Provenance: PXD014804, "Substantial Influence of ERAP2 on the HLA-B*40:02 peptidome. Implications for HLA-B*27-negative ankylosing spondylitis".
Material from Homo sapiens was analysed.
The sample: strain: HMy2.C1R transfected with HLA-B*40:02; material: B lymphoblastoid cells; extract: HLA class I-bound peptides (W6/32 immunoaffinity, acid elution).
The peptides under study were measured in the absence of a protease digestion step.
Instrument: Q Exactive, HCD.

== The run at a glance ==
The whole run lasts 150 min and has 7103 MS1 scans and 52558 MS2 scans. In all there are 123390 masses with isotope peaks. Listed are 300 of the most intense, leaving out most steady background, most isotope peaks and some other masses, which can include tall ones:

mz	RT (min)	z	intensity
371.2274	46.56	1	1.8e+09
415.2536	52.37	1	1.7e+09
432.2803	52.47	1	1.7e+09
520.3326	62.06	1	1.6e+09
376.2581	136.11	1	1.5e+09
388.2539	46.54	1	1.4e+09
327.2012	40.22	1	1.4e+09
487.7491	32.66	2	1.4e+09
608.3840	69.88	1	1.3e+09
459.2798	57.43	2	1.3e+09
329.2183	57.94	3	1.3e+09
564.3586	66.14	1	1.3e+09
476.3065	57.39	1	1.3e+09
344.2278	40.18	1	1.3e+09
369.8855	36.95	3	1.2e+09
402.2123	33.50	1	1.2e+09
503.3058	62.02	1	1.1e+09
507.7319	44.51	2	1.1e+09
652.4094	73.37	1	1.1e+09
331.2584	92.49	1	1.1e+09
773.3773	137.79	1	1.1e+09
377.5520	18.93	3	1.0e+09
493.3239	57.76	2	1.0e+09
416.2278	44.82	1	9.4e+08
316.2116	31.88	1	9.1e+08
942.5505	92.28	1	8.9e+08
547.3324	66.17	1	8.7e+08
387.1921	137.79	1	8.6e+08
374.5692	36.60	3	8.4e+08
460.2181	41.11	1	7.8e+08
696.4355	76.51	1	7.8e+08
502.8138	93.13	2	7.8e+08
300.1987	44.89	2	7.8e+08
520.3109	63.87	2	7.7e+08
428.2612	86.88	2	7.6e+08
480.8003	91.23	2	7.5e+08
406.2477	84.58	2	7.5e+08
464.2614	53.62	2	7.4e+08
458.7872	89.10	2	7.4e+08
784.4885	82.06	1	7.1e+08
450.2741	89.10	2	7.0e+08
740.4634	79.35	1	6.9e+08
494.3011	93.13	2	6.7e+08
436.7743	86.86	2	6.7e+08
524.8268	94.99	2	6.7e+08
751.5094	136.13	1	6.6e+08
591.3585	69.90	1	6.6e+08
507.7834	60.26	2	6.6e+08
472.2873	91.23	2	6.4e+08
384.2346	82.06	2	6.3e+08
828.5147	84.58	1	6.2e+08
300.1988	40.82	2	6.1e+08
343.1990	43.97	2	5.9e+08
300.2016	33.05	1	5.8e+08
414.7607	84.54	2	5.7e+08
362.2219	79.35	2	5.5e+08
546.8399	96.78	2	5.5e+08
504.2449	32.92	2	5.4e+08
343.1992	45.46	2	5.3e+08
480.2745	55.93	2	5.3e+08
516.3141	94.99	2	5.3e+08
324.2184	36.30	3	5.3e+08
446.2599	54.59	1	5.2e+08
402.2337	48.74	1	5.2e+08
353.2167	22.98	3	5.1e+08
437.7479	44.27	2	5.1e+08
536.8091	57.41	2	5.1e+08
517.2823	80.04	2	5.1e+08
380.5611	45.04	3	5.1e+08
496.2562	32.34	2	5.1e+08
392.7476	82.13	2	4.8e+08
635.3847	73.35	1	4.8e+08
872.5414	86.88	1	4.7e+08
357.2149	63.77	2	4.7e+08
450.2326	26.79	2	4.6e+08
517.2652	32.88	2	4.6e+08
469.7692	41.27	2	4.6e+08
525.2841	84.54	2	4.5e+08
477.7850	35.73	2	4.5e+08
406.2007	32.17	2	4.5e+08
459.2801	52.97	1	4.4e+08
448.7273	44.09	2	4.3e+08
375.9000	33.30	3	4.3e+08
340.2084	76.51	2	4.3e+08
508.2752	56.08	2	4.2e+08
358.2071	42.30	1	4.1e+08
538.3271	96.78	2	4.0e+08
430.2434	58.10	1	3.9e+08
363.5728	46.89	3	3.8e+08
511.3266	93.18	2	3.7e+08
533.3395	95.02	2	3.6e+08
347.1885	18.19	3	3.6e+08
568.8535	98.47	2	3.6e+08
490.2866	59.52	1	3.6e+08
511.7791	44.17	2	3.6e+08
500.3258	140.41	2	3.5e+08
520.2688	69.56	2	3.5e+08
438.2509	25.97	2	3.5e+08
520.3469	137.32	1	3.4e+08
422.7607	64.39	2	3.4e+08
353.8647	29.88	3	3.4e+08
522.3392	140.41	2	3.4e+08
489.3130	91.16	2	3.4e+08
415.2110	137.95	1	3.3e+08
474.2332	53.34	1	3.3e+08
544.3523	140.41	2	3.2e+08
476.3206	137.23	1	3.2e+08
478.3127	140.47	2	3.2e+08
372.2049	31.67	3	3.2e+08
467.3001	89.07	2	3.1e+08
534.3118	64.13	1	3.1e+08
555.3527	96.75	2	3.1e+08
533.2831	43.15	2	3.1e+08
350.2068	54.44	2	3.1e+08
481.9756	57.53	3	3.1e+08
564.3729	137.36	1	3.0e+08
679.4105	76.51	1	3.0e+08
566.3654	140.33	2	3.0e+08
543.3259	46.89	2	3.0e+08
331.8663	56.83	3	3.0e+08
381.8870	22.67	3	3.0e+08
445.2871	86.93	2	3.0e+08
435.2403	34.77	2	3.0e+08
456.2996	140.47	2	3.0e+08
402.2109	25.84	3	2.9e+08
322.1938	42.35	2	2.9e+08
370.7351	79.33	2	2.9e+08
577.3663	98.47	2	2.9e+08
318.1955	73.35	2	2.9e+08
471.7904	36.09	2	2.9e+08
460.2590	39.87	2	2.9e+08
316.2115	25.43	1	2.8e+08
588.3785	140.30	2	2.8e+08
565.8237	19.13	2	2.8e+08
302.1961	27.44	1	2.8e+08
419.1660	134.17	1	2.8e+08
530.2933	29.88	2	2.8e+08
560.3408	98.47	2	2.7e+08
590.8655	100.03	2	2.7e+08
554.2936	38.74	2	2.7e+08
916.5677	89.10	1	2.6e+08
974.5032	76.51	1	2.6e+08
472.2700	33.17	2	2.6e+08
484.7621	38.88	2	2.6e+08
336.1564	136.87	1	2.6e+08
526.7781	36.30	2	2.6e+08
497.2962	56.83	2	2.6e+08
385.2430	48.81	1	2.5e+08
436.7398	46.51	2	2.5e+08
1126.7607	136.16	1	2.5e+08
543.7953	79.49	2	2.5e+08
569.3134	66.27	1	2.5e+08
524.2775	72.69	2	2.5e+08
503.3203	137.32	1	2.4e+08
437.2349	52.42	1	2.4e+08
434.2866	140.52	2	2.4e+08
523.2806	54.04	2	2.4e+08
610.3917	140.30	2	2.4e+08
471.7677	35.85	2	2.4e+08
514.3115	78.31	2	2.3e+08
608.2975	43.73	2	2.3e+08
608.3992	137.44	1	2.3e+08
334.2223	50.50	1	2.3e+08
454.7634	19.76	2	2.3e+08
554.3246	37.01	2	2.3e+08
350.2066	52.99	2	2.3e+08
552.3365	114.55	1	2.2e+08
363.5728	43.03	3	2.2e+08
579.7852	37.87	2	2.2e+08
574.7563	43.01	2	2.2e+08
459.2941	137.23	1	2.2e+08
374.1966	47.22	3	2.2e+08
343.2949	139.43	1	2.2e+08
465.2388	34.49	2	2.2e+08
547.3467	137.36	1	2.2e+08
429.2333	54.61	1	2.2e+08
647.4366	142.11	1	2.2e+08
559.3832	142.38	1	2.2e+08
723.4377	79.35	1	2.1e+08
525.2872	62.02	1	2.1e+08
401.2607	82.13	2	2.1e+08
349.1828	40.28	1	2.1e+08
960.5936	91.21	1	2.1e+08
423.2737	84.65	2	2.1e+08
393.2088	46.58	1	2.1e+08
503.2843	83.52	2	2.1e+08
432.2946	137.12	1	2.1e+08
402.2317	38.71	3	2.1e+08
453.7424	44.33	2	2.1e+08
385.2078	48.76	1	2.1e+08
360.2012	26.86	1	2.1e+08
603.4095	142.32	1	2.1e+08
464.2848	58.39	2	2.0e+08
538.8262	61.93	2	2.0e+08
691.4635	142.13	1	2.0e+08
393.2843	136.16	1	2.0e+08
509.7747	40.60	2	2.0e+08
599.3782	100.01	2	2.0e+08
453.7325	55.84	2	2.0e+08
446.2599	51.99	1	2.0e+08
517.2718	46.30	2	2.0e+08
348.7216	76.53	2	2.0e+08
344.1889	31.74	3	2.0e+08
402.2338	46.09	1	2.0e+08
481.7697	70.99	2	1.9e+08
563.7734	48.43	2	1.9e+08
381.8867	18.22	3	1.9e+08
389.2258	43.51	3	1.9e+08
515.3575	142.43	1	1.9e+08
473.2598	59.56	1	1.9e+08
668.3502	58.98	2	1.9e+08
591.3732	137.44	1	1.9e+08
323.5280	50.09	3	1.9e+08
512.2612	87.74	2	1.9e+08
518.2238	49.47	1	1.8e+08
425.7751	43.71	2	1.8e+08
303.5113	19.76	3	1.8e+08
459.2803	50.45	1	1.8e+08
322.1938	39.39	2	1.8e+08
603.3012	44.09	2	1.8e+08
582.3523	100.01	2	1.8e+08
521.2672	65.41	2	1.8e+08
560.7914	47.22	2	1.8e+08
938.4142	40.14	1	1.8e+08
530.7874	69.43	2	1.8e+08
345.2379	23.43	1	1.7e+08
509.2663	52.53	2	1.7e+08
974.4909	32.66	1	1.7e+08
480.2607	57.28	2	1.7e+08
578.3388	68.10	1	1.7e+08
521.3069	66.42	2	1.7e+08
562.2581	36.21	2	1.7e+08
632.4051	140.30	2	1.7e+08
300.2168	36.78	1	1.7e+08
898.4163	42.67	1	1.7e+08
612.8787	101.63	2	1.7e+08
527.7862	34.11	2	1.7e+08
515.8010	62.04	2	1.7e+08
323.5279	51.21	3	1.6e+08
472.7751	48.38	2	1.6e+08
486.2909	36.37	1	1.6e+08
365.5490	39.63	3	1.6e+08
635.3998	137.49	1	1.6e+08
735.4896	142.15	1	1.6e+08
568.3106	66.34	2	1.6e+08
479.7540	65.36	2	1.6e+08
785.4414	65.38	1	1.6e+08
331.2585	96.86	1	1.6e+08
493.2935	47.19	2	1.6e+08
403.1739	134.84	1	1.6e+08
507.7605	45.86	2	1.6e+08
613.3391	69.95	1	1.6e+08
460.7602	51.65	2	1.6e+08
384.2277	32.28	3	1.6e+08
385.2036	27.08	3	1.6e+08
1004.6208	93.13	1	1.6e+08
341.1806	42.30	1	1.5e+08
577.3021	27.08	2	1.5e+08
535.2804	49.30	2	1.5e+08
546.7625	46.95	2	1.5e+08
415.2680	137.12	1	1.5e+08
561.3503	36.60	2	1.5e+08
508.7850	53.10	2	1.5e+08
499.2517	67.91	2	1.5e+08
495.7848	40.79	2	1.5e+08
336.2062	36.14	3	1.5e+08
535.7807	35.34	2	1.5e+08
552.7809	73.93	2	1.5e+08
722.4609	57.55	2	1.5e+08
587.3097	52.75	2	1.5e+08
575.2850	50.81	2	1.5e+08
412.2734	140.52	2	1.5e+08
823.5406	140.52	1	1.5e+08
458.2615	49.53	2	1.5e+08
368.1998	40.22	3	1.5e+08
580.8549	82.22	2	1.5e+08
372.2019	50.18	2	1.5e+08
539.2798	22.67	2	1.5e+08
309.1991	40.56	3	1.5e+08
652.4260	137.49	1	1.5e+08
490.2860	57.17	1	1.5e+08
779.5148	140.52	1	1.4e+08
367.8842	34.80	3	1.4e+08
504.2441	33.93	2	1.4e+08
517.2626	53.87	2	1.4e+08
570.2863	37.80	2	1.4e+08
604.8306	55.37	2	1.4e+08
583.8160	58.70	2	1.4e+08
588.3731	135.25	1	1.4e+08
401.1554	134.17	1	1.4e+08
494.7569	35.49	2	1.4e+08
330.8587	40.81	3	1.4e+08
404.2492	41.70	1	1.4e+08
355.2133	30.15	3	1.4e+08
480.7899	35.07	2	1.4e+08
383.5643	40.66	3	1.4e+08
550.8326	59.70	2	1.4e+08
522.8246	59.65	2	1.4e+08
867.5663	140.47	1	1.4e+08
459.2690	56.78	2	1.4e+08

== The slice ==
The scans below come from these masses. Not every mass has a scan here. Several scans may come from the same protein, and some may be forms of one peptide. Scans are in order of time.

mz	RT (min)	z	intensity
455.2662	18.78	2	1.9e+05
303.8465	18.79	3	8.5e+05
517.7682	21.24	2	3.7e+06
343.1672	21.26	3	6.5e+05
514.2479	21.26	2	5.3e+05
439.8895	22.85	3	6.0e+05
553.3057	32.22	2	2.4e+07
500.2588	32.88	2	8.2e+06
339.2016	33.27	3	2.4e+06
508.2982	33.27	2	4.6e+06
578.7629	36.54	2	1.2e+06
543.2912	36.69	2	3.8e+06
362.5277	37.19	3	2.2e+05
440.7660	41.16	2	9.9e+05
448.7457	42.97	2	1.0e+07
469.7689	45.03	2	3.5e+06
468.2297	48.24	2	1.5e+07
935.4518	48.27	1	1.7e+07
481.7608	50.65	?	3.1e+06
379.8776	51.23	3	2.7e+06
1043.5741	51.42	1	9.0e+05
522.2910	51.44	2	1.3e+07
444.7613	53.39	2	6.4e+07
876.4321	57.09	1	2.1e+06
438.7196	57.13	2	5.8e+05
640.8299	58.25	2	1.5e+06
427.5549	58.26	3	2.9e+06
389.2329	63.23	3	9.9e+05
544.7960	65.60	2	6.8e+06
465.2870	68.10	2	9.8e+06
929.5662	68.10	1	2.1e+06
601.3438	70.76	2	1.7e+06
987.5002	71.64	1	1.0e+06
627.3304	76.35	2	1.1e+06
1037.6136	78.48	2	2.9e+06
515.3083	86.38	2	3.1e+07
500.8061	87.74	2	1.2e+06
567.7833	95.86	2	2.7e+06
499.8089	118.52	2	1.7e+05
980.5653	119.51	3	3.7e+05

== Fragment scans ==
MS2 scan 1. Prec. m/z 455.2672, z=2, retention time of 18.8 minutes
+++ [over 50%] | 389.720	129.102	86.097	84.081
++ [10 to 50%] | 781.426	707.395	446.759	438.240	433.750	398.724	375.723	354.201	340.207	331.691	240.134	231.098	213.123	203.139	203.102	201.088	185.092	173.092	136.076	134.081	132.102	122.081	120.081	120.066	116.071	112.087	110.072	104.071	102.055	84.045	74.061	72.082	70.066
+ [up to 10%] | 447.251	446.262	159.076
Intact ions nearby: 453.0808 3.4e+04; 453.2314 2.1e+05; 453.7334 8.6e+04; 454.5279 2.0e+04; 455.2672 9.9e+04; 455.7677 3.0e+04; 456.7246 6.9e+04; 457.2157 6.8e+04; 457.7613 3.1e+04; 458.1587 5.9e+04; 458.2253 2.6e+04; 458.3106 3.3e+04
Fragment assignments: y1 at 132.102 | y2 at 203.139 | y7 at 781.426 | b6 at 707.395 | b6++ at 354.201 | b7++ at 389.720 | b2-H2O at 240.134 | prec-H2O++ at 446.262 | imm. V at 72.082 | imm. E-H2O at 84.045 | imm. K-NH3 at 84.081 | imm. L/I at 86.097 | imm. E at 102.055 | imm. H at 110.072 | imm. R-NH3 at 112.087
Candidate: KERHGVAI [90%]
Protein: Dedicator of cytokinesis protein 2 (DOCK2, Q92608)

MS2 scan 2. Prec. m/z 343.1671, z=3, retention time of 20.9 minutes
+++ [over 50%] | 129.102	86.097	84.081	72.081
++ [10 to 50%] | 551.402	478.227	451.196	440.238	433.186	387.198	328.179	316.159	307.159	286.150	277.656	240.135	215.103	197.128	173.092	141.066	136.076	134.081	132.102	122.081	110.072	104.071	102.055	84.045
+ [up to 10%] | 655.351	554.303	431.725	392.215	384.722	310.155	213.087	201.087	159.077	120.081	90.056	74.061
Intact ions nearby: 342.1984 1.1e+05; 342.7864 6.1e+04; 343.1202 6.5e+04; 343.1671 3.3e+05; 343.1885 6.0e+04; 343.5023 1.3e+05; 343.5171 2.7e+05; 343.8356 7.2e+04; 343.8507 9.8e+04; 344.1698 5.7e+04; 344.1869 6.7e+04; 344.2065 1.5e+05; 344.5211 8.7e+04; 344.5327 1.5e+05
Fragment assignments: y3 at 451.196 | b4 at 478.227 | b7++ at 431.725 | y3-CH4SO at 387.198 | y3-H2O at 433.186 | b2-H2O at 240.135 | imm. V at 72.081 | imm. E-H2O at 84.045 | imm. K-NH3 at 84.081 | imm. E at 102.055 | imm. Y at 136.076
Candidate: KEYGVREM[Oxidation] [85%]; alternatively none of these [15%]
Protein: Dedicator of cytokinesis protein 2 (DOCK2, Q92608)

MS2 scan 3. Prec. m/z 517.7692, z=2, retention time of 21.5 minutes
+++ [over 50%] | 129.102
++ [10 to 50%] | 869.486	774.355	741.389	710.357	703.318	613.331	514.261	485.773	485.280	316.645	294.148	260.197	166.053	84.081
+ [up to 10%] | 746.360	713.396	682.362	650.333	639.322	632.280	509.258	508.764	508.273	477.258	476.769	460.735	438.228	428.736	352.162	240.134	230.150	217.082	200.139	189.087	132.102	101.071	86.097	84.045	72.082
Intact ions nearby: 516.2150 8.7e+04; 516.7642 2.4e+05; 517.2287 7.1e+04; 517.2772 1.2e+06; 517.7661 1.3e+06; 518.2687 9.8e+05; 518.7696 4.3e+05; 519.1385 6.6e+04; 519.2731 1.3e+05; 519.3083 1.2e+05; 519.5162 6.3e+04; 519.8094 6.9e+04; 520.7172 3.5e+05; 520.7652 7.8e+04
Fragment assignments: y1 at 166.053 | y2 at 294.148 | b4 at 514.261 | b5 at 613.331 | b6 at 741.389 | b7 at 869.486 | y2-CH4SO at 230.150 | a6 at 713.396 | prec-CH4SO++ at 485.773 | prec-H2O++ at 508.764 | prec-NH3++ at 509.258 | imm. V at 72.082 | imm. E-H2O at 84.045 | imm. K-NH3 at 84.081 | imm. L/I at 86.097 | imm. Q at 101.071
Candidate: RDIEVQKM[Oxidation] [99%]
Protein: Liprin-beta-1 (PPFIBP1, Q86W92)

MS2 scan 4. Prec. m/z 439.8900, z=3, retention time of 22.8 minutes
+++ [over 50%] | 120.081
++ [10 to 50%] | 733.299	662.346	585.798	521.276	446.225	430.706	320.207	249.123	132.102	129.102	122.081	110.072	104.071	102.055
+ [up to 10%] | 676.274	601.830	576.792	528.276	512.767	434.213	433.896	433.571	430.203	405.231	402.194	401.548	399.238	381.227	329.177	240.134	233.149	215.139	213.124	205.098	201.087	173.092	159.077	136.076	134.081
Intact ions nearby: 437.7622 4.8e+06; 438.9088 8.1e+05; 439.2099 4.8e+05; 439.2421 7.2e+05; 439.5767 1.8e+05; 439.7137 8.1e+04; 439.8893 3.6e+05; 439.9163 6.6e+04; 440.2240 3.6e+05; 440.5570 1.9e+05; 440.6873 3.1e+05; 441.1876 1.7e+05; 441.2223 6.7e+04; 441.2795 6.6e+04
Fragment assignments: y1 at 132.102 | y6 at 662.346 | y9++ at 521.276 | y10++ at 585.798 | y9-NH3++ at 512.767 | y10-H2O++ at 576.792 | a2 at 249.123 | prec-NH3+++ at 434.213 | int(GT) at 159.077 | imm. E at 102.055 | imm. H at 110.072 | imm. F at 120.081
Candidate: FEKNHGTRESL [90%]
Protein: Pre-mRNA-processing factor 6 (PRPF6, O94906)

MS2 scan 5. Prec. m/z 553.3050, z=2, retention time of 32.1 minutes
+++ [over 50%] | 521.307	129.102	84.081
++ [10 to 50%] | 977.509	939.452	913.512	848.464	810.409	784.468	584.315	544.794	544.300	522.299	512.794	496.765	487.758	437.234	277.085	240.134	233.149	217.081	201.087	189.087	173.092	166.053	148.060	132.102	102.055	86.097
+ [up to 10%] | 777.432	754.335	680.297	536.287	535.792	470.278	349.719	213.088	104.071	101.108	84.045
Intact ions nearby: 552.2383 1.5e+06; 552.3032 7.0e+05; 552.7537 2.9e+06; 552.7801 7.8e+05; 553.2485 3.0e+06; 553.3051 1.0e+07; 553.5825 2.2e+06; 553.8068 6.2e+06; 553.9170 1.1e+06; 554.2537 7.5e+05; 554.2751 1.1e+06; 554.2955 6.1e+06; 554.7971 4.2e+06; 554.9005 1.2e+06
Fragment assignments: y1 at 132.102 | y2 at 233.149 | y6 at 777.432 | y7 at 848.464 | y8 at 977.509 | b7++ at 437.234 | b8++ at 487.758 | y7-CH4SO at 784.468 | y8-CH4SO at 913.512 | b2-H2O at 240.134 | a1 at 101.108 | prec-CH4SO++ at 521.307 | prec-H2O++ at 544.300 | prec-NH3++ at 544.794 | imm. E-H2O at 84.045 | imm. K-NH3 at 84.081 | imm. L/I at 86.097 | imm. E at 102.055
Candidate: KEAQRIM[Oxidation]TL [99%]
Protein: Immediate early response gene 2 protein (IER2, Q9BTL4)

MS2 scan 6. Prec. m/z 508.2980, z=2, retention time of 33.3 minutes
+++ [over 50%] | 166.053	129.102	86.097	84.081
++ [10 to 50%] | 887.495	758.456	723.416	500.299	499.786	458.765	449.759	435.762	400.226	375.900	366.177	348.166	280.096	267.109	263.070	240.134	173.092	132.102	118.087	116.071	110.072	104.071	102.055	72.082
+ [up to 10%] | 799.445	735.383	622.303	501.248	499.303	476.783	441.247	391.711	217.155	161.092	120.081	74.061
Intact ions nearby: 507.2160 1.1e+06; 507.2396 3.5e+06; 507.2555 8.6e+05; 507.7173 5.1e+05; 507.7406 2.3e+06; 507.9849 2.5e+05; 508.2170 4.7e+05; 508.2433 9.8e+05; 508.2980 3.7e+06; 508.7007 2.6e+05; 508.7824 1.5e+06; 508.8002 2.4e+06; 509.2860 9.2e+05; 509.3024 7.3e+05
Fragment assignments: y1 at 118.087 | y2 at 217.155 | y7 at 758.456 | y8 at 887.495 | b7 at 799.445 | b7++ at 400.226 | b8++ at 449.759 | b2-H2O at 240.134 | b7-NH3++ at 391.711 | b8-NH3++ at 441.247 | prec-NH3++ at 499.786 | imm. V at 72.082 | imm. T at 74.061 | imm. K-NH3 at 84.081 | imm. L/I at 86.097 | imm. E at 102.055
Candidate: KENGRTLVV [85%]; alternatively none of these [15%]
Protein: Lysine-specific demethylase 3B (KDM3B, Q7LBC6)

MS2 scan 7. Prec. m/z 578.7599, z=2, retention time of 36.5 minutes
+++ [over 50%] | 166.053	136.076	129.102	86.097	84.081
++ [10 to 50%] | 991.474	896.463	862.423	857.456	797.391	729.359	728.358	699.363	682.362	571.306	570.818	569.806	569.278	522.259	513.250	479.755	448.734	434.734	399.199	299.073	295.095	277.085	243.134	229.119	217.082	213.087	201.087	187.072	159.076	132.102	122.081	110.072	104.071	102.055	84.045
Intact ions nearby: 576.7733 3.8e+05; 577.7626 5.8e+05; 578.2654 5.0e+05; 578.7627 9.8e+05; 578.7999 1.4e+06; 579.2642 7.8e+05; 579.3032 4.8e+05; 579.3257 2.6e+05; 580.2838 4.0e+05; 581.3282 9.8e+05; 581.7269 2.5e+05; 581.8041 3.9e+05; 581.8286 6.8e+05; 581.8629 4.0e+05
Fragment assignments: y1 at 166.053 | y2 at 295.095 | b5 at 571.306 | b6 at 699.363 | b7 at 862.423 | b8 at 991.474 | y2-H2O at 277.085 | imm. E-H2O at 84.045 | imm. K-NH3 at 84.081 | imm. L/I at 86.097 | imm. E at 102.055 | imm. Y at 136.076
Candidate: KELAEQYEM[Oxidation] [90%]
Protein: Dedicator of cytokinesis protein 2 (DOCK2, Q92608)

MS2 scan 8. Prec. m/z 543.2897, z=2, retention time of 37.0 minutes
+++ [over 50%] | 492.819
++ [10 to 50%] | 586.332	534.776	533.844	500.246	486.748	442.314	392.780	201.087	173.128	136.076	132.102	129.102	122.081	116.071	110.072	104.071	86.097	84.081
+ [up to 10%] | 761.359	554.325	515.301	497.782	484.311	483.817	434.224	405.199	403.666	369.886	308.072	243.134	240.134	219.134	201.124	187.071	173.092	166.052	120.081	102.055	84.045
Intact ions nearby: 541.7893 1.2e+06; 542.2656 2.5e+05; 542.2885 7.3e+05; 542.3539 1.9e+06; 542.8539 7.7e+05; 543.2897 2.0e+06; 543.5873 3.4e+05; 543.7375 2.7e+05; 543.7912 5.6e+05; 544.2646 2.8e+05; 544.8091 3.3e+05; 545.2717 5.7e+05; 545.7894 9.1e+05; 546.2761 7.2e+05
Fragment assignments: y1 at 132.102 | y2 at 219.134 | y5 at 586.332 | b4 at 500.246 | b7++ at 434.224 | y2-H2O at 201.124 | prec-NH3++ at 534.776 | imm. L/I at 86.097
Candidate: RDLDNPRSL [90%]
Protein: Low-density lipoprotein receptor-related protein 5 (LRP5, O75197)

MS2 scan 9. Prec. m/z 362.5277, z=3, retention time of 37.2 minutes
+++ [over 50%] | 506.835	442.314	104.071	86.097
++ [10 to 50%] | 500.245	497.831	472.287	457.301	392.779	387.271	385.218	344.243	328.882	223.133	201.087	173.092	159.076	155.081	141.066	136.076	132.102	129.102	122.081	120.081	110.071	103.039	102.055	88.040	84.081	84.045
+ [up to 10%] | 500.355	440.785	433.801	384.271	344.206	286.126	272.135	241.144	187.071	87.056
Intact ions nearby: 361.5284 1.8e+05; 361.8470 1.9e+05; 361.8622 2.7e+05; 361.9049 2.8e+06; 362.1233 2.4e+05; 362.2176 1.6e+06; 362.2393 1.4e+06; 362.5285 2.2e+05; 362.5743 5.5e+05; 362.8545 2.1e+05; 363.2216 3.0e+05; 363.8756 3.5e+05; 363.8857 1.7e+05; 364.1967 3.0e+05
Fragment assignments: y1 at 132.102 | y4 at 472.287 | b2 at 272.135 | b3 at 385.218 | b4 at 500.245 | imm. L/I at 86.097 | imm. N at 87.056 | imm. D at 88.040
Candidate: RDLDNPRSL [99%]
Protein: Low-density lipoprotein receptor-related protein 5 (LRP5, O75197)

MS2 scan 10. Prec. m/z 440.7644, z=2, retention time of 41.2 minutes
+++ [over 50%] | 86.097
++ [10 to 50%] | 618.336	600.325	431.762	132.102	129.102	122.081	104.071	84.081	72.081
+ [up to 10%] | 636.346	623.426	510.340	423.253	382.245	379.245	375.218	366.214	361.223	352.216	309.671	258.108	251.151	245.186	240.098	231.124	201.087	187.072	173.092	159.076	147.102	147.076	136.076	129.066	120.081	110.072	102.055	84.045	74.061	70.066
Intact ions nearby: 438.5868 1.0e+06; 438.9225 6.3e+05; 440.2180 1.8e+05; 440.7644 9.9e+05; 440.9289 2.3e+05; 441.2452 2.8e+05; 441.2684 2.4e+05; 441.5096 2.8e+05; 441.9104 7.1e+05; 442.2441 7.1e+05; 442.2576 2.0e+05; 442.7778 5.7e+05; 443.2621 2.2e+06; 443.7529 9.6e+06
Fragment assignments: y1 at 132.102 | y2 at 245.186 | y3 at 382.245 | y4 at 510.340 | y5 at 623.426 | b2 at 258.108 | b5 at 636.346 | b6++ at 375.218 | b2-H2O at 240.098 | b5-H2O at 618.336 | b5-H2O++ at 309.671 | b6-H2O++ at 366.214 | a1 at 102.055 | prec-H2O++ at 431.762 | int(HI) at 251.151 | int(IKH) at 379.245 | imm. E-H2O at 84.045 | imm. K-NH3 at 84.081 | imm. L/I at 86.097 | imm. H at 110.072
Candidate: EQIKHIL [80%]; alternatively QELKHLI [10%]

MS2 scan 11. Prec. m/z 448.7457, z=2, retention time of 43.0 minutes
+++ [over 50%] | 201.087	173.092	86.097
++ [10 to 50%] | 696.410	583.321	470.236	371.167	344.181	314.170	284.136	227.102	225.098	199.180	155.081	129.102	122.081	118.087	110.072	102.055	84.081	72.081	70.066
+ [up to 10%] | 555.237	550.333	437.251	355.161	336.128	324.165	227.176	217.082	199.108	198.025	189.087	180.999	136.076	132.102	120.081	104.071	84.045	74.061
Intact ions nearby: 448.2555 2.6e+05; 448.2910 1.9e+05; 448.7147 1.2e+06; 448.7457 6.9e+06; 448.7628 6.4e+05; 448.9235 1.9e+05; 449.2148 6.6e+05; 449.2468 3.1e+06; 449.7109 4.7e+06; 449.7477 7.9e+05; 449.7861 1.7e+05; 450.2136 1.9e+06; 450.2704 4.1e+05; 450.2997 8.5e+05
Fragment assignments: y3 at 284.136 | y4 at 371.167 | y5 at 470.236 | y6 at 583.321 | y7 at 696.410 | b2 at 201.087 | b3 at 314.170 | a2 at 173.092 | int(LL-CO) at 199.180 | int(SH) at 225.098 | int(LL) at 227.176 | int(VSH) at 324.165 | int(LVSH) at 437.251 | imm. V at 72.081 | imm. E-H2O at 84.045 | imm. L/I at 86.097 | imm. E at 102.055 | imm. H at 110.072
Candidate: AELLVSHGA [99%]
Protein: Protein phosphatase 1 regulatory inhibitor subunit 16B (PPP1R16B, Q96T49)

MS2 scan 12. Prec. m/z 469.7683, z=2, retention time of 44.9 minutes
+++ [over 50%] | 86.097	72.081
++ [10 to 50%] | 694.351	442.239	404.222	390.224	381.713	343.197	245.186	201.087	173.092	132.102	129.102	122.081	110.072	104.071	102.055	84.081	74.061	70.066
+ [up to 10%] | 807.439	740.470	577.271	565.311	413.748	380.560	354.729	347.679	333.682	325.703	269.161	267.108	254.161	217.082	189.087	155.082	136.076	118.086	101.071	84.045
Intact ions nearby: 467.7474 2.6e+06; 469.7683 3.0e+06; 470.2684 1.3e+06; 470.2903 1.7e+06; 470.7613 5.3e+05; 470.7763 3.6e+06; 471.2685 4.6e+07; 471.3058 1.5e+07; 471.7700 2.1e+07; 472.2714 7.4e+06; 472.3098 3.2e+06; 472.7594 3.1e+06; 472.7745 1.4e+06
Fragment assignments: y1 at 132.102 | y2 at 245.186 | b2 at 267.108 | b5 at 565.311 | b6 at 694.351 | b6++ at 347.679 | b7 at 807.439 | b7++ at 404.222 | imm. V at 72.081 | imm. E-H2O at 84.045 | imm. K-NH3 at 84.081 | imm. L/I at 86.097 | imm. E at 102.055 | imm. H at 110.072
Candidate: HEKAVELL [98%]
Protein: Protein lin-7 homolog A (LIN7A, O14910) (or a close relative)

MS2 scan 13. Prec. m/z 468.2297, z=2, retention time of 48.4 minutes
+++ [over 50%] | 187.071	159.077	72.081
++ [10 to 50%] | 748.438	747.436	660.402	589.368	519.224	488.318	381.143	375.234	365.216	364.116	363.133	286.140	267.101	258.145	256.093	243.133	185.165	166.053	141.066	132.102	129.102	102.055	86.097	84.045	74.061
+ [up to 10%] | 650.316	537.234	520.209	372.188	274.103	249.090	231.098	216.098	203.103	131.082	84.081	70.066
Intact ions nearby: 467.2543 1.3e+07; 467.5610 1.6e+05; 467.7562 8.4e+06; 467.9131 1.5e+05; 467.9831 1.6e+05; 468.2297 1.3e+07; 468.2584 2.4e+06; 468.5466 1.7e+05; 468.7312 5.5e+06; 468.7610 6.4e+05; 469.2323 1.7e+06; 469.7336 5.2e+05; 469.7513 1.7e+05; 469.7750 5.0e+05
Fragment assignments: y1 at 166.053 | y2 at 267.101 | y3 at 381.143 | y5 at 537.234 | y6 at 650.316 | b2 at 187.071 | b3 at 286.140 | y2-CH4SO at 203.103 | y2-H2O at 249.090 | y3-H2O at 363.133 | y3-NH3 at 364.116 | y5-H2O at 519.224 | y5-NH3 at 520.209 | a2 at 159.077 | a3 at 258.145 | int(NT) at 216.098 | int(GVNT) at 372.188 | imm. V at 72.081 | imm. T at 74.061 | imm. E-H2O at 84.045 | imm. L/I at 86.097 | imm. E at 102.055
Candidate: GEVIGVNTM[Oxidation] [99%]
Protein: Serine protease HTRA2, mitochondrial (HTRA2, O43464)
Further peaks fit a co-eluting peptide: GESATLRSL/2 at m/z 467.25, with y1 at 132.102 | b3 at 274.103 | y3 at 375.234 | y4 at 488.318 | y5 at 589.368 | y6 at 660.402 | y7 at 747.436

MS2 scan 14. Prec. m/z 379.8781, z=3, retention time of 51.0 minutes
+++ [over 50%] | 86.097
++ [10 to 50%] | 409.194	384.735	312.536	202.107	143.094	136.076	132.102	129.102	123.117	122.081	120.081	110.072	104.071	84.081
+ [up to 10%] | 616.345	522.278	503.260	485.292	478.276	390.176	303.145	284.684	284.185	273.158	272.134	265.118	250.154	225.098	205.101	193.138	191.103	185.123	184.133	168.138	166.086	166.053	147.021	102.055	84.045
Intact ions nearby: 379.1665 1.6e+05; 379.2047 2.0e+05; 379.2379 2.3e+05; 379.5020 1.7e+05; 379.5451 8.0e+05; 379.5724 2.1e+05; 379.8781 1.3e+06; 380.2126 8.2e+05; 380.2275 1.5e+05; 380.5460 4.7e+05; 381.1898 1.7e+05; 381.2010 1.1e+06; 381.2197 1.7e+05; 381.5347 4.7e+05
Fragment assignments: y1 at 166.086 | y2 at 303.145 | y3 at 390.176 | y4 at 503.260 | y5 at 616.345 | b2 at 272.134 | b3 at 409.194 | b3++ at 205.101 | b4 at 522.278 | int(SH) at 225.098 | imm. L/I at 86.097 | imm. H at 110.072 | imm. F at 120.081
Candidate: RDHILISHF [99%]
Protein: Dedicator of cytokinesis protein 2 (DOCK2, Q92608)

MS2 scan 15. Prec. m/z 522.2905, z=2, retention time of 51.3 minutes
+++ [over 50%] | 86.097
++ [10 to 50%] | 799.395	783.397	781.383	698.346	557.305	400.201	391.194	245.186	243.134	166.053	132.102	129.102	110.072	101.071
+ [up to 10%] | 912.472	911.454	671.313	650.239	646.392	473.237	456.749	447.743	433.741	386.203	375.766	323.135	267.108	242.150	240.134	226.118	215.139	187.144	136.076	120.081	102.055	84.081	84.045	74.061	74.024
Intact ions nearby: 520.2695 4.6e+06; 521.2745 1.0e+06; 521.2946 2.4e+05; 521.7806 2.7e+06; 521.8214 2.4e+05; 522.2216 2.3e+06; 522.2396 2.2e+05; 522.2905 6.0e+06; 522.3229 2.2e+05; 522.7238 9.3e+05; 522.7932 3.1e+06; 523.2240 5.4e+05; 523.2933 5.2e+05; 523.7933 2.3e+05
Fragment assignments: y1 at 132.102 | y2 at 245.186 | b3 at 386.203 | b4 at 473.237 | b6 at 698.346 | b7 at 799.395 | b7++ at 400.201 | b8 at 912.472 | b2-H2O at 240.134 | b7-H2O at 781.383 | b7-H2O++ at 391.194 | int(TL-CO) at 187.144 | int(TL) at 215.139 | int(PQ) at 226.118 | imm. T at 74.061 | imm. E-H2O at 84.045 | imm. K-NH3 at 84.081 | imm. L/I at 86.097 | imm. Q at 101.071 | imm. E at 102.055
Candidate: KEQSPQTLL [99%]
Protein: Protein phosphatase 1 regulatory inhibitor subunit 16B (PPP1R16B, Q96T49)

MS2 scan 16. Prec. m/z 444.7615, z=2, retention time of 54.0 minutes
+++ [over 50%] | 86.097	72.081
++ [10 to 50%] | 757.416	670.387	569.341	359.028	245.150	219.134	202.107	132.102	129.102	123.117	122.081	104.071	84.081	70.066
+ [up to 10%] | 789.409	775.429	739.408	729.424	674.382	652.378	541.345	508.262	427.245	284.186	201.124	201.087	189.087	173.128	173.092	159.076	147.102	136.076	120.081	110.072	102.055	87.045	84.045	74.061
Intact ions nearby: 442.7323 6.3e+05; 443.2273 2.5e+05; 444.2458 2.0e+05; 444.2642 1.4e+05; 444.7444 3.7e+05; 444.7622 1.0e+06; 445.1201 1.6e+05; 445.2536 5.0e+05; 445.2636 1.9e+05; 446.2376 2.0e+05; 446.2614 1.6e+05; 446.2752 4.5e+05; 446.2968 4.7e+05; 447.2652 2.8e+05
Fragment assignments: y1 at 132.102 | y2 at 219.134 | y7 at 775.429 | b5 at 569.341 | b6 at 670.387 | b7 at 757.416 | b6-H2O at 652.378 | b7-H2O at 739.408 | a2 at 201.124 | a5 at 541.345 | a7 at 729.424 | imm. T at 74.061 | imm. L/I at 86.097
Candidate: IDRAITSL [85%]; alternatively LDRALTSL [5%]
Protein: Pre-mRNA-processing factor 6 (PRPF6, O94906) (or a close relative)

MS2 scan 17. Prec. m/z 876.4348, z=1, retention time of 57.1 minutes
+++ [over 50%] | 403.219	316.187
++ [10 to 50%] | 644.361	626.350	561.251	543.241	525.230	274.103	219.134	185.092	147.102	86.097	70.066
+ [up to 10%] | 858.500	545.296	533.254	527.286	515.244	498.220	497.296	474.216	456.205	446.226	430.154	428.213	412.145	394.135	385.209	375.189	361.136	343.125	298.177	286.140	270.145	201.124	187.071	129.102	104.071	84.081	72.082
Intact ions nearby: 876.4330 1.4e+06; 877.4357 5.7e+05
Fragment assignments: y2 at 219.134 | y3 at 316.187 | y4 at 403.219 | b2 at 187.071 | b3 at 274.103 | b4 at 361.136 | b5 at 474.216 | b6 at 561.251 | y2-H2O at 201.124 | y3-H2O at 298.177 | y4-H2O at 385.209 | b4-H2O at 343.125 | b5-H2O at 456.205 | b6-H2O at 543.241 | a5 at 446.226 | a6 at 533.254 | int(SP) at 185.092 | int(SSLS) at 375.189 | imm. P at 70.066 | imm. L/I at 86.097
Candidate: GESSLSPSL [99%]
Protein: Ubiquitin carboxyl-terminal hydrolase 9X (USP9X, Q93008)

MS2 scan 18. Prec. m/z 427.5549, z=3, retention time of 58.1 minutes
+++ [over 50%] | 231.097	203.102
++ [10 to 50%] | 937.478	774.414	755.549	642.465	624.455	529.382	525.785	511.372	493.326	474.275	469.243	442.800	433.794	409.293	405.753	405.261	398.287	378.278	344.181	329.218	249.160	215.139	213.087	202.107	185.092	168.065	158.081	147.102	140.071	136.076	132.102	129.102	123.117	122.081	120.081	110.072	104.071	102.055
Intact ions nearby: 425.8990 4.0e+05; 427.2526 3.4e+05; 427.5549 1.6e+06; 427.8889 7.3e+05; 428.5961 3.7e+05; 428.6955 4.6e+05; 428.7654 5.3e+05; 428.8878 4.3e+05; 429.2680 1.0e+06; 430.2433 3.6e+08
Fragment assignments: y1 at 132.102 | y6 at 774.414 | y7 at 937.478 | y7++ at 469.243 | y8++ at 525.785 | b2 at 231.097 | b3 at 344.181 | y2-H2O at 215.139 | b2-H2O at 213.087 | a2 at 203.102 | imm. E at 102.055 | imm. H at 110.072 | imm. F at 120.081 | imm. Y at 136.076
Candidate: TEIYEFHKTL [90%]
Protein: Putative neutrophil cytosol factor 1B (NCF1B, A6NI72) (or a close relative)

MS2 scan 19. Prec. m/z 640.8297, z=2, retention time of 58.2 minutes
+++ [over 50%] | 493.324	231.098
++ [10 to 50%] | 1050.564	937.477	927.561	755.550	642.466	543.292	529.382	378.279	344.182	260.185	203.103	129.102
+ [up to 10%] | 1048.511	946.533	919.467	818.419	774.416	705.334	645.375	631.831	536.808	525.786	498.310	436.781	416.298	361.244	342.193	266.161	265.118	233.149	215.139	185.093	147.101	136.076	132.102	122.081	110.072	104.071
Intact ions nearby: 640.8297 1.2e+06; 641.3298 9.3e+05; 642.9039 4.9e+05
The same neutral mass as scan 18, at another charge and at about the same time. The peaks in common include scan 18's b2, b3, y1, y6, y7 and y8++.
Fragment assignments: y1 at 132.102 | y2 at 233.149 | y3 at 361.244 | y4 at 498.310 | y5 at 645.375 | y6 at 774.416 | y7 at 937.477 | y8 at 1050.564 | y8++ at 525.786 | b2 at 231.098 | b3 at 344.182 | b8 at 1048.511 | y2-H2O at 215.139 | y7-H2O at 919.467 | a2 at 203.103 | prec-H2O++ at 631.831 | int(HK) at 266.161 | imm. H at 110.072 | imm. Y at 136.076
Candidate: TEIYEFHKTL [99%]
Protein: Putative neutrophil cytosol factor 1B (NCF1B, A6NI72) (or a close relative)

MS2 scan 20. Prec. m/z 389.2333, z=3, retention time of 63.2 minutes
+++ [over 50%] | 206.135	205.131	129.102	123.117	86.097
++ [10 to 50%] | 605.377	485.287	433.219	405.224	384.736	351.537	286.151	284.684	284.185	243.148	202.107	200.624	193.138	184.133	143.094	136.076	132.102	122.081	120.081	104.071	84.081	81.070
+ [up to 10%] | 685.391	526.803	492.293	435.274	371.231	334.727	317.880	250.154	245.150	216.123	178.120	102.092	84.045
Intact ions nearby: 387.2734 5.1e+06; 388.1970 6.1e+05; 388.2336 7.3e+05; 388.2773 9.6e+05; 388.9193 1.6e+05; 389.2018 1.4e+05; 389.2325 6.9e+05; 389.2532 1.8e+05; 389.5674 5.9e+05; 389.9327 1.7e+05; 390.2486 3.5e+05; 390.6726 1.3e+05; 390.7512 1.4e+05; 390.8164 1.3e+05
Fragment assignments: y1 at 132.102 | y3 at 435.274 | y5 at 605.377 | b2 at 286.151 | b3 at 433.219 | a3 at 405.224 | imm. E-H2O at 84.045 | imm. K-NH3 at 84.081 | imm. L/I at 86.097 | imm. F at 120.081
Candidate: REFKGLRFI [99%]
Protein: Calpain-7 (CAPN7, Q9Y6W3)

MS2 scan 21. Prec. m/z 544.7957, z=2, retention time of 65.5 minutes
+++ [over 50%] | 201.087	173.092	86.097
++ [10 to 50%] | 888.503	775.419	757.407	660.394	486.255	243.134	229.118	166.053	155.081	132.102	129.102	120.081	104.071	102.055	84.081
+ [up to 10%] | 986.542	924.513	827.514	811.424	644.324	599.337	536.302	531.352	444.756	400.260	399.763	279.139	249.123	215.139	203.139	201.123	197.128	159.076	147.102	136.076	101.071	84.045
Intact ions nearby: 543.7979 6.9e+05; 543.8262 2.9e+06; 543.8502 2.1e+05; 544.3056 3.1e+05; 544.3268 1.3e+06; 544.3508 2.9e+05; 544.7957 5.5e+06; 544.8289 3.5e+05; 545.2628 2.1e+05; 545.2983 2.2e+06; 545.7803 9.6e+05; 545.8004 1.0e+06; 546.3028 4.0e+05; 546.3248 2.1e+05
Fragment assignments: y1 at 132.102 | y2 at 203.139 | y5 at 531.352 | y6 at 660.394 | y7 at 775.419 | y8 at 888.503 | y8++ at 444.756 | b2 at 201.087 | y7-H2O at 757.407 | a2 at 173.092 | int(SA) at 159.076 | int(IS) at 201.123 | int(EL-CO) at 215.139 | int(LD) at 229.118 | int(EL) at 243.134 | int(LDEK) at 486.255 | imm. E-H2O at 84.045 | imm. K-NH3 at 84.081 | imm. L/I at 86.097 | imm. E at 102.055
Candidate: AELDEKISAL [99%]
Protein: MAP3K12-binding inhibitory protein 1 (MBIP, Q9NS73)

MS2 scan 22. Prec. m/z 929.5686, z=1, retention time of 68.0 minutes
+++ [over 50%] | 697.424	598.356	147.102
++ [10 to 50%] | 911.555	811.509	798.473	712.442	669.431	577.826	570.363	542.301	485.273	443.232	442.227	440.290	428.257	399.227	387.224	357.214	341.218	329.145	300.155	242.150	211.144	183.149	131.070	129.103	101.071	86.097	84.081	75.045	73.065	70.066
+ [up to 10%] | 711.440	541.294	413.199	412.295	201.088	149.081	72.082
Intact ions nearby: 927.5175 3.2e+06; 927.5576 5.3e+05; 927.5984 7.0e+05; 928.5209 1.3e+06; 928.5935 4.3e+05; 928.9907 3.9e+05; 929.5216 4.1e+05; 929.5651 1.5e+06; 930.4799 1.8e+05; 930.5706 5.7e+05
Fragment assignments: b3 at 357.214 | b5 at 485.273 | b6 at 598.356 | b7 at 697.424 | b8 at 798.473 | a6 at 570.363 | a7 at 669.431 | prec-H2O at 911.555 | int(AGL) at 242.150 | int(EVA) at 300.155 | int(VAGL) at 341.218 | imm. V at 72.082 | imm. K-NH3 at 84.081 | imm. L/I at 86.097
Candidate: KEVAGLVTL [98%]
Protein: Large ribosomal subunit protein uL11m (MRPL11, Q9Y3B7)

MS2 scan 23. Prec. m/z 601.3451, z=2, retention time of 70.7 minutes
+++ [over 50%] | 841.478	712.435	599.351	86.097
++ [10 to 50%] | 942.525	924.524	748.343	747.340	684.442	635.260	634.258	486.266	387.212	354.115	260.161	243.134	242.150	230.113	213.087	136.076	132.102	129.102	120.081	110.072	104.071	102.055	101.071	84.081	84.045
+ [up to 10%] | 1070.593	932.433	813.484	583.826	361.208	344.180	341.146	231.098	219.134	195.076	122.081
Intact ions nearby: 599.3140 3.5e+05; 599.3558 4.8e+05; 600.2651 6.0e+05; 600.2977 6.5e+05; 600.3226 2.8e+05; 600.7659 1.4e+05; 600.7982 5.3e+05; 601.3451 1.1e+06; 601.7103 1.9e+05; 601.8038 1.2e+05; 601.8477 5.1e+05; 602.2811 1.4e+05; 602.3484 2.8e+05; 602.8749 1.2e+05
Fragment assignments: y1 at 132.102 | y2 at 260.161 | y3 at 361.208 | b4 at 486.266 | b5 at 599.351 | b6 at 712.435 | b7 at 841.478 | b8 at 942.525 | b9 at 1070.593 | y2-H2O at 242.150 | y2-NH3 at 243.134 | y3-NH3 at 344.180 | b8-H2O at 924.524 | a6 at 684.442 | a7 at 813.484 | int(ET-H2O) at 213.087 | int(TQ) at 230.113 | int(ET) at 231.098 | imm. E-H2O at 84.045 | imm. L/I at 86.097 | imm. Q at 101.071 | imm. E at 102.055
Candidate: RETVLIETQL [98%]
Protein: Uncharacterized protein C8orf76 (C8orf76, Q96K31) (or a close relative)

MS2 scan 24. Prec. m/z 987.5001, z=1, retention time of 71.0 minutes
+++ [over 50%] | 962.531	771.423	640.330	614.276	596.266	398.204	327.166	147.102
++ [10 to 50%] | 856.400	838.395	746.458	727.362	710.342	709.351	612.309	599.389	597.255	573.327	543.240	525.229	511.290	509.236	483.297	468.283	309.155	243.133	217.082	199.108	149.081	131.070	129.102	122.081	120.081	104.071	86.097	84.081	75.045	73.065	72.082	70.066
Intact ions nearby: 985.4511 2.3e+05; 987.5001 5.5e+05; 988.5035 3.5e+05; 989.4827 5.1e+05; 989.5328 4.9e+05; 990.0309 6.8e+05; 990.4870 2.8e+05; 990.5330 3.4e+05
Fragment assignments: y5 at 573.327 | y7 at 771.423 | b2 at 217.082 | b5 at 543.240 | b6 at 614.276 | b7 at 727.362 | b8 at 856.400 | y2-H2O at 243.133 | b5-H2O at 525.229 | b6-H2O at 596.266 | b6-NH3 at 597.255 | b7-H2O at 709.351 | b8-H2O at 838.395 | int(PT) at 199.108 | int(PTQ-H2O) at 309.155 | int(PTQ) at 327.166 | int(PTQA) at 398.204 | int(PTQAL) at 511.290 | int(PTQALE) at 640.330 | imm. P at 70.066 | imm. L/I at 86.097
Candidate: SEPTQALEL [99%]
Protein: Thioredoxin-like protein 1 (TXNL1, O43396)

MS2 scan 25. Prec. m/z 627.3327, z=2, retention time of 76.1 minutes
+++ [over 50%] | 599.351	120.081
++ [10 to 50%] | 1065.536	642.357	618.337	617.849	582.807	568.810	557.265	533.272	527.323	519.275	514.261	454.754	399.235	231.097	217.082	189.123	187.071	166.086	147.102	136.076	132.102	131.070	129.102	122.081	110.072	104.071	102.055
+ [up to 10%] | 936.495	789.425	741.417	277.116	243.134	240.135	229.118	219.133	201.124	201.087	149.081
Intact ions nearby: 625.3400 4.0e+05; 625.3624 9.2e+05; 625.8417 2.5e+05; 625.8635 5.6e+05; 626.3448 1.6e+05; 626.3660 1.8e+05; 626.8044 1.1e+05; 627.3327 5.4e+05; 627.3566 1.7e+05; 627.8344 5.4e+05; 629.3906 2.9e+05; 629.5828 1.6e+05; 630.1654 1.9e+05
Fragment assignments: y2 at 189.123 | b3 at 399.235 | b5 at 642.357 | b6 at 789.425 | b7 at 936.495 | b8 at 1065.536 | b8++ at 533.272 | b9++ at 582.807 | imm. E at 102.055 | imm. F at 120.081
Candidate: REIKDFFEVA [99%]
Protein: Exocyst complex component 1 (EXOC1, Q9NV70)

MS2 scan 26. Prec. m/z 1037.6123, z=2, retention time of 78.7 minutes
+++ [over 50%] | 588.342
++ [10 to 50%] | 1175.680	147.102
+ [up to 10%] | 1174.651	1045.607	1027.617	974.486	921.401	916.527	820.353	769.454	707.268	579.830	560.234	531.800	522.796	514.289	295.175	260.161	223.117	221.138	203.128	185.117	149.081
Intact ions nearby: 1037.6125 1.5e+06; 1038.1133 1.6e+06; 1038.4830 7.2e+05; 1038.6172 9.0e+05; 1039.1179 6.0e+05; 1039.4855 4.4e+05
Fragment assignments: nothing assigned
Candidate: not identified

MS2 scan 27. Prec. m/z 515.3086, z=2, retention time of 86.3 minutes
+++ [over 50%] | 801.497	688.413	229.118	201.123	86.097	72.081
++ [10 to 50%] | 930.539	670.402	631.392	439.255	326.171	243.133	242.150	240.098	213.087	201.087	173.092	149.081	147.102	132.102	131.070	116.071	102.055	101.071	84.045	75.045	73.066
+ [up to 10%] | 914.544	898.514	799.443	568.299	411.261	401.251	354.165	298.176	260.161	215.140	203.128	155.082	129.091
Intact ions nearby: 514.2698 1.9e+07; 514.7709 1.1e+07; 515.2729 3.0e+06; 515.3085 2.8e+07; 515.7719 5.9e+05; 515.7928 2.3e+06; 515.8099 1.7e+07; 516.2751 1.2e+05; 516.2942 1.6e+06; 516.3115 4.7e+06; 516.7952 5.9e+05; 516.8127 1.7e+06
Fragment assignments: y1 at 132.102 | y5 at 631.392 | y6 at 688.413 | y7 at 801.497 | y7++ at 401.251 | y8 at 930.539 | b2 at 229.118 | b7 at 799.443 | b8 at 898.514 | a2 at 201.123 | int(GP) at 155.082 | int(EI-CO) at 215.140 | int(EI) at 243.133 | imm. V at 72.081 | imm. E-H2O at 84.045 | imm. L/I at 86.097 | imm. E at 102.055
Candidate: VEIGPRFVL [99%]
Protein: Ribosome biogenesis protein BRX1 homolog (BRIX1, Q8TDN6)

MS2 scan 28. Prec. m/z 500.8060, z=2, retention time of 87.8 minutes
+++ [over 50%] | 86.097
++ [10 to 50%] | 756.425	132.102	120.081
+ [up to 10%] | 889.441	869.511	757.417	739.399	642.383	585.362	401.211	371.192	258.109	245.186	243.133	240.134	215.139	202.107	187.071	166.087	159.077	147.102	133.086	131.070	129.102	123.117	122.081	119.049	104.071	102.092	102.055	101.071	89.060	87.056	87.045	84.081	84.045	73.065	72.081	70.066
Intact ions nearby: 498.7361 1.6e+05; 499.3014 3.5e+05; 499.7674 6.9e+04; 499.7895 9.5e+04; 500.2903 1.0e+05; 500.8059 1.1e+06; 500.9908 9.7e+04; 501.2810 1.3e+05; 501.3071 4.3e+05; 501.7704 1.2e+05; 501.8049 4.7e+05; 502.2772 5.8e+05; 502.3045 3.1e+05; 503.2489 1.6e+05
Fragment assignments: y1 at 132.102 | y2 at 245.186 | b5 at 585.362 | b6 at 642.383 | b7 at 756.425 | b8 at 869.511 | b2-H2O at 240.134 | b7-NH3 at 739.399 | int(LT) at 215.139 | int(EL) at 243.133 | imm. E-H2O at 84.045 | imm. K-NH3 at 84.081 | imm. L/I at 86.097 | imm. N at 87.056 | imm. E at 102.055
Candidate: KELTLGNLL [99%]
Protein: Protein FAM83D (FAM83D, Q9H4H8)

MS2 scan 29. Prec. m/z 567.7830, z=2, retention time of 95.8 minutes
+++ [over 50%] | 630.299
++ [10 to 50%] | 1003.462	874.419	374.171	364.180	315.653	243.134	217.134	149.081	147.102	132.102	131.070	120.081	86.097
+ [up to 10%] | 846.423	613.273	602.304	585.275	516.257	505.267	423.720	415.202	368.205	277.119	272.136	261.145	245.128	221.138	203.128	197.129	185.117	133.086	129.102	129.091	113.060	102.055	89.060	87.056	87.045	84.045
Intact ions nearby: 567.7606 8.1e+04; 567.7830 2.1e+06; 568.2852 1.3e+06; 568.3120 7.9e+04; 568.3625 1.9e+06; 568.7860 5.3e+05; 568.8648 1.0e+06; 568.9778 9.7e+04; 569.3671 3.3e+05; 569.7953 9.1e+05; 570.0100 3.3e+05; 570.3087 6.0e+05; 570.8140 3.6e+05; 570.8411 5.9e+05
Fragment assignments: y1 at 132.102 | y2 at 261.145 | y4 at 505.267 | b2 at 272.136 | b4 at 516.257 | b5 at 630.299 | b5++ at 315.653 | b6++ at 364.180 | b7 at 874.419 | b8 at 1003.462 | y2-H2O at 243.134 | b5-NH3 at 613.273 | a5 at 602.304 | a7 at 846.423 | int(PF-CO) at 217.134 | int(PF) at 245.128 | int(FE) at 277.119 | int(PFE) at 374.171 | imm. E-H2O at 84.045 | imm. L/I at 86.097 | imm. N at 87.056 | imm. E at 102.055 | imm. F at 120.081
Candidate: RDPFNPFEL [99%]
Protein: Dipeptidyl peptidase 1 (CTSC, P53634)

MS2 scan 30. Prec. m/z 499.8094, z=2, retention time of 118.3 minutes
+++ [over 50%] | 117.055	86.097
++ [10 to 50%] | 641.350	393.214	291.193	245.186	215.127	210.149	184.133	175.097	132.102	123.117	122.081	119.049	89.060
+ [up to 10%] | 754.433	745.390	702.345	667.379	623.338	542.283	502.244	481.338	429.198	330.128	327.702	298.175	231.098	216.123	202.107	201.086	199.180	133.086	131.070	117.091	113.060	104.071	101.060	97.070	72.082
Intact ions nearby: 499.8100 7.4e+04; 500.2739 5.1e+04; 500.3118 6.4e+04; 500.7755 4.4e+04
Fragment assignments: y1 at 132.102 | y2 at 245.186 | b2 at 201.086 | b3 at 330.128 | b4 at 429.198 | b5 at 542.283 | b6 at 641.350 | b7 at 754.433 | b6-H2O at 623.338 | imm. V at 72.082 | imm. L/I at 86.097
Candidate: AEEVIVLLL [99%]
Protein: Lysine-specific demethylase 3B (KDM3B, Q7LBC6)

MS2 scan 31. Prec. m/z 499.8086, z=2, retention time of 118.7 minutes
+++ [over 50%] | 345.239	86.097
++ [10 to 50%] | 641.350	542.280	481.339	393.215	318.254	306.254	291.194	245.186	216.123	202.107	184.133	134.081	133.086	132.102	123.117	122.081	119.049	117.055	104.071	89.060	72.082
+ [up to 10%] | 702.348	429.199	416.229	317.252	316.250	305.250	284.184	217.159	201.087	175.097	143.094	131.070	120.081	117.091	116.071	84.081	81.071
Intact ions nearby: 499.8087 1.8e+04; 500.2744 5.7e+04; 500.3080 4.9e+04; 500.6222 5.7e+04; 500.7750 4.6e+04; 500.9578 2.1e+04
Same precursor as scan 30 and at about the same time. Shared peaks include scan 30's b2, b4, b5, b6, y1 and y2.
Fragment assignments: y1 at 132.102 | y2 at 245.186 | b2 at 201.087 | b4 at 429.199 | b5 at 542.280 | b6 at 641.350 | imm. V at 72.082 | imm. L/I at 86.097
Candidate: AEEVIVLLL [99%]
Protein: Lysine-specific demethylase 3B (KDM3B, Q7LBC6)

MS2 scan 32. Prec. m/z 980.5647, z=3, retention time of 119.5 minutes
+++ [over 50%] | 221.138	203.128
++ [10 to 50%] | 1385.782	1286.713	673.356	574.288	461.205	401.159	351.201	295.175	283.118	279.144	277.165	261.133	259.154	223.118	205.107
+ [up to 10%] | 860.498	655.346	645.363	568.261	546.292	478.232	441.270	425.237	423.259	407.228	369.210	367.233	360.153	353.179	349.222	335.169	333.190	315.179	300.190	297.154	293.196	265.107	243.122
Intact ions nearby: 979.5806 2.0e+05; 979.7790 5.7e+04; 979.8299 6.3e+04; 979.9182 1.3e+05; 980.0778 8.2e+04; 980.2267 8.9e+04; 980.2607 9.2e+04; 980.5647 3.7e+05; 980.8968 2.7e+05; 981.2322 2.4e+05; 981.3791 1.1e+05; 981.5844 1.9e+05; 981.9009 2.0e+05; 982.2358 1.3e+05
Fragment assignments: nothing assigned
Candidate: not identified

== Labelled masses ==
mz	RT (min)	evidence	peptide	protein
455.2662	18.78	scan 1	KERHGVAI	DOCK2
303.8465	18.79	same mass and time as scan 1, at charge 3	KERHGVAI	DOCK2
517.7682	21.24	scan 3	RDIEVQKM[Oxidation]	PPFIBP1
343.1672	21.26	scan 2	KEYGVREM[Oxidation]	DOCK2
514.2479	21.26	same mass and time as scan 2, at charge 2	KEYGVREM[Oxidation]	DOCK2
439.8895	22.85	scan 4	FEKNHGTRESL	PRPF6
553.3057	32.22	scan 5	KEAQRIM[Oxidation]TL	IER2
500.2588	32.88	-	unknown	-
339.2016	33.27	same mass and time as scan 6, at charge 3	KENGRTLVV	KDM3B
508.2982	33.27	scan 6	KENGRTLVV	KDM3B
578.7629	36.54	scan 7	KELAEQYEM[Oxidation]	DOCK2
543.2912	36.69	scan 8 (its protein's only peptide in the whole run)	RDLDNPRSL	LRP5 (rests on one peptide)
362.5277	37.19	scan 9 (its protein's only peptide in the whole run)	RDLDNPRSL	LRP5 (rests on one peptide)
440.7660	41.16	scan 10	EQIKHIL (uncertain)	-
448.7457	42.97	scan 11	AELLVSHGA	PPP1R16B
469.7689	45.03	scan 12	HEKAVELL	LIN7A (or a close relative)
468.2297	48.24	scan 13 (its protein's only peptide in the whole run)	GEVIGVNTM[Oxidation]	HTRA2 (rests on one peptide)
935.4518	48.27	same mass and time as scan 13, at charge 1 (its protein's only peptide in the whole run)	GEVIGVNTM[Oxidation]	HTRA2 (rests on one peptide)
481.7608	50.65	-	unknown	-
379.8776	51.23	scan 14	RDHILISHF	DOCK2
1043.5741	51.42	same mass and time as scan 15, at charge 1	KEQSPQTLL	PPP1R16B
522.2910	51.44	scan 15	KEQSPQTLL	PPP1R16B
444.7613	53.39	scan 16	IDRAITSL	PRPF6 (or a close relative)
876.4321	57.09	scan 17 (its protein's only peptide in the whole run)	GESSLSPSL	USP9X (rests on one peptide)
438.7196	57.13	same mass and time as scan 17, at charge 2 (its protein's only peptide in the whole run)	GESSLSPSL	USP9X (rests on one peptide)
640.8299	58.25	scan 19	TEIYEFHKTL	NCF1B (or a close relative)
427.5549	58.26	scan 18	TEIYEFHKTL	NCF1B (or a close relative)
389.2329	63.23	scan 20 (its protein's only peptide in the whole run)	REFKGLRFI	CAPN7 (rests on one peptide)
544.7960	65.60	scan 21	AELDEKISAL	MBIP
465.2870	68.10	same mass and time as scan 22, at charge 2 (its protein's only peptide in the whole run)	KEVAGLVTL	MRPL11 (rests on one peptide)
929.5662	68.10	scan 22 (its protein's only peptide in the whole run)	KEVAGLVTL	MRPL11 (rests on one peptide)
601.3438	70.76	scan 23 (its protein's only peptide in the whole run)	RETVLIETQL	C8orf76 (or a close relative) (rests on one peptide)
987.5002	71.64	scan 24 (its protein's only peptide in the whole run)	SEPTQALEL	TXNL1 (rests on one peptide)
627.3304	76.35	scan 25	REIKDFFEVA	EXOC1
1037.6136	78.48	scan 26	unknown	-
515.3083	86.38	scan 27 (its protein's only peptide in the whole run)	VEIGPRFVL	BRIX1 (rests on one peptide)
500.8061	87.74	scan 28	KELTLGNLL	FAM83D
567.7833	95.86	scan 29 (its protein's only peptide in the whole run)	RDPFNPFEL	CTSC (rests on one peptide)
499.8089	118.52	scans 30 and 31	AEEVIVLLL	KDM3B
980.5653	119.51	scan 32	unknown	-

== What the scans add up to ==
- Scans 1, 2, 7 and 14: 4 peptides of Dedicator of cytokinesis protein 2 (DOCK2, Q92608). These scans cover residues 9-16, 928-936, 1302-1310 and 1615-1622 of its 1830 residues.
- Scans 4 and 16: 2 peptides of Pre-mRNA-processing factor 6 (PRPF6, O94906). These scans cover residues 487-494 and 583-593 of its 941 residues. 1 of the peptides could also come from a close relative.
- Scans 6, 30 and 31: 2 peptides of Lysine-specific demethylase 3B (KDM3B, Q7LBC6). These scans cover residues 84-92 and 361-369 of its 1761 residues.
- Scans 11 and 15: 2 peptides of Protein phosphatase 1 regulatory inhibitor subunit 16B (PPP1R16B, Q96T49). These scans cover residues 278-286 and 473-481 of its 567 residues.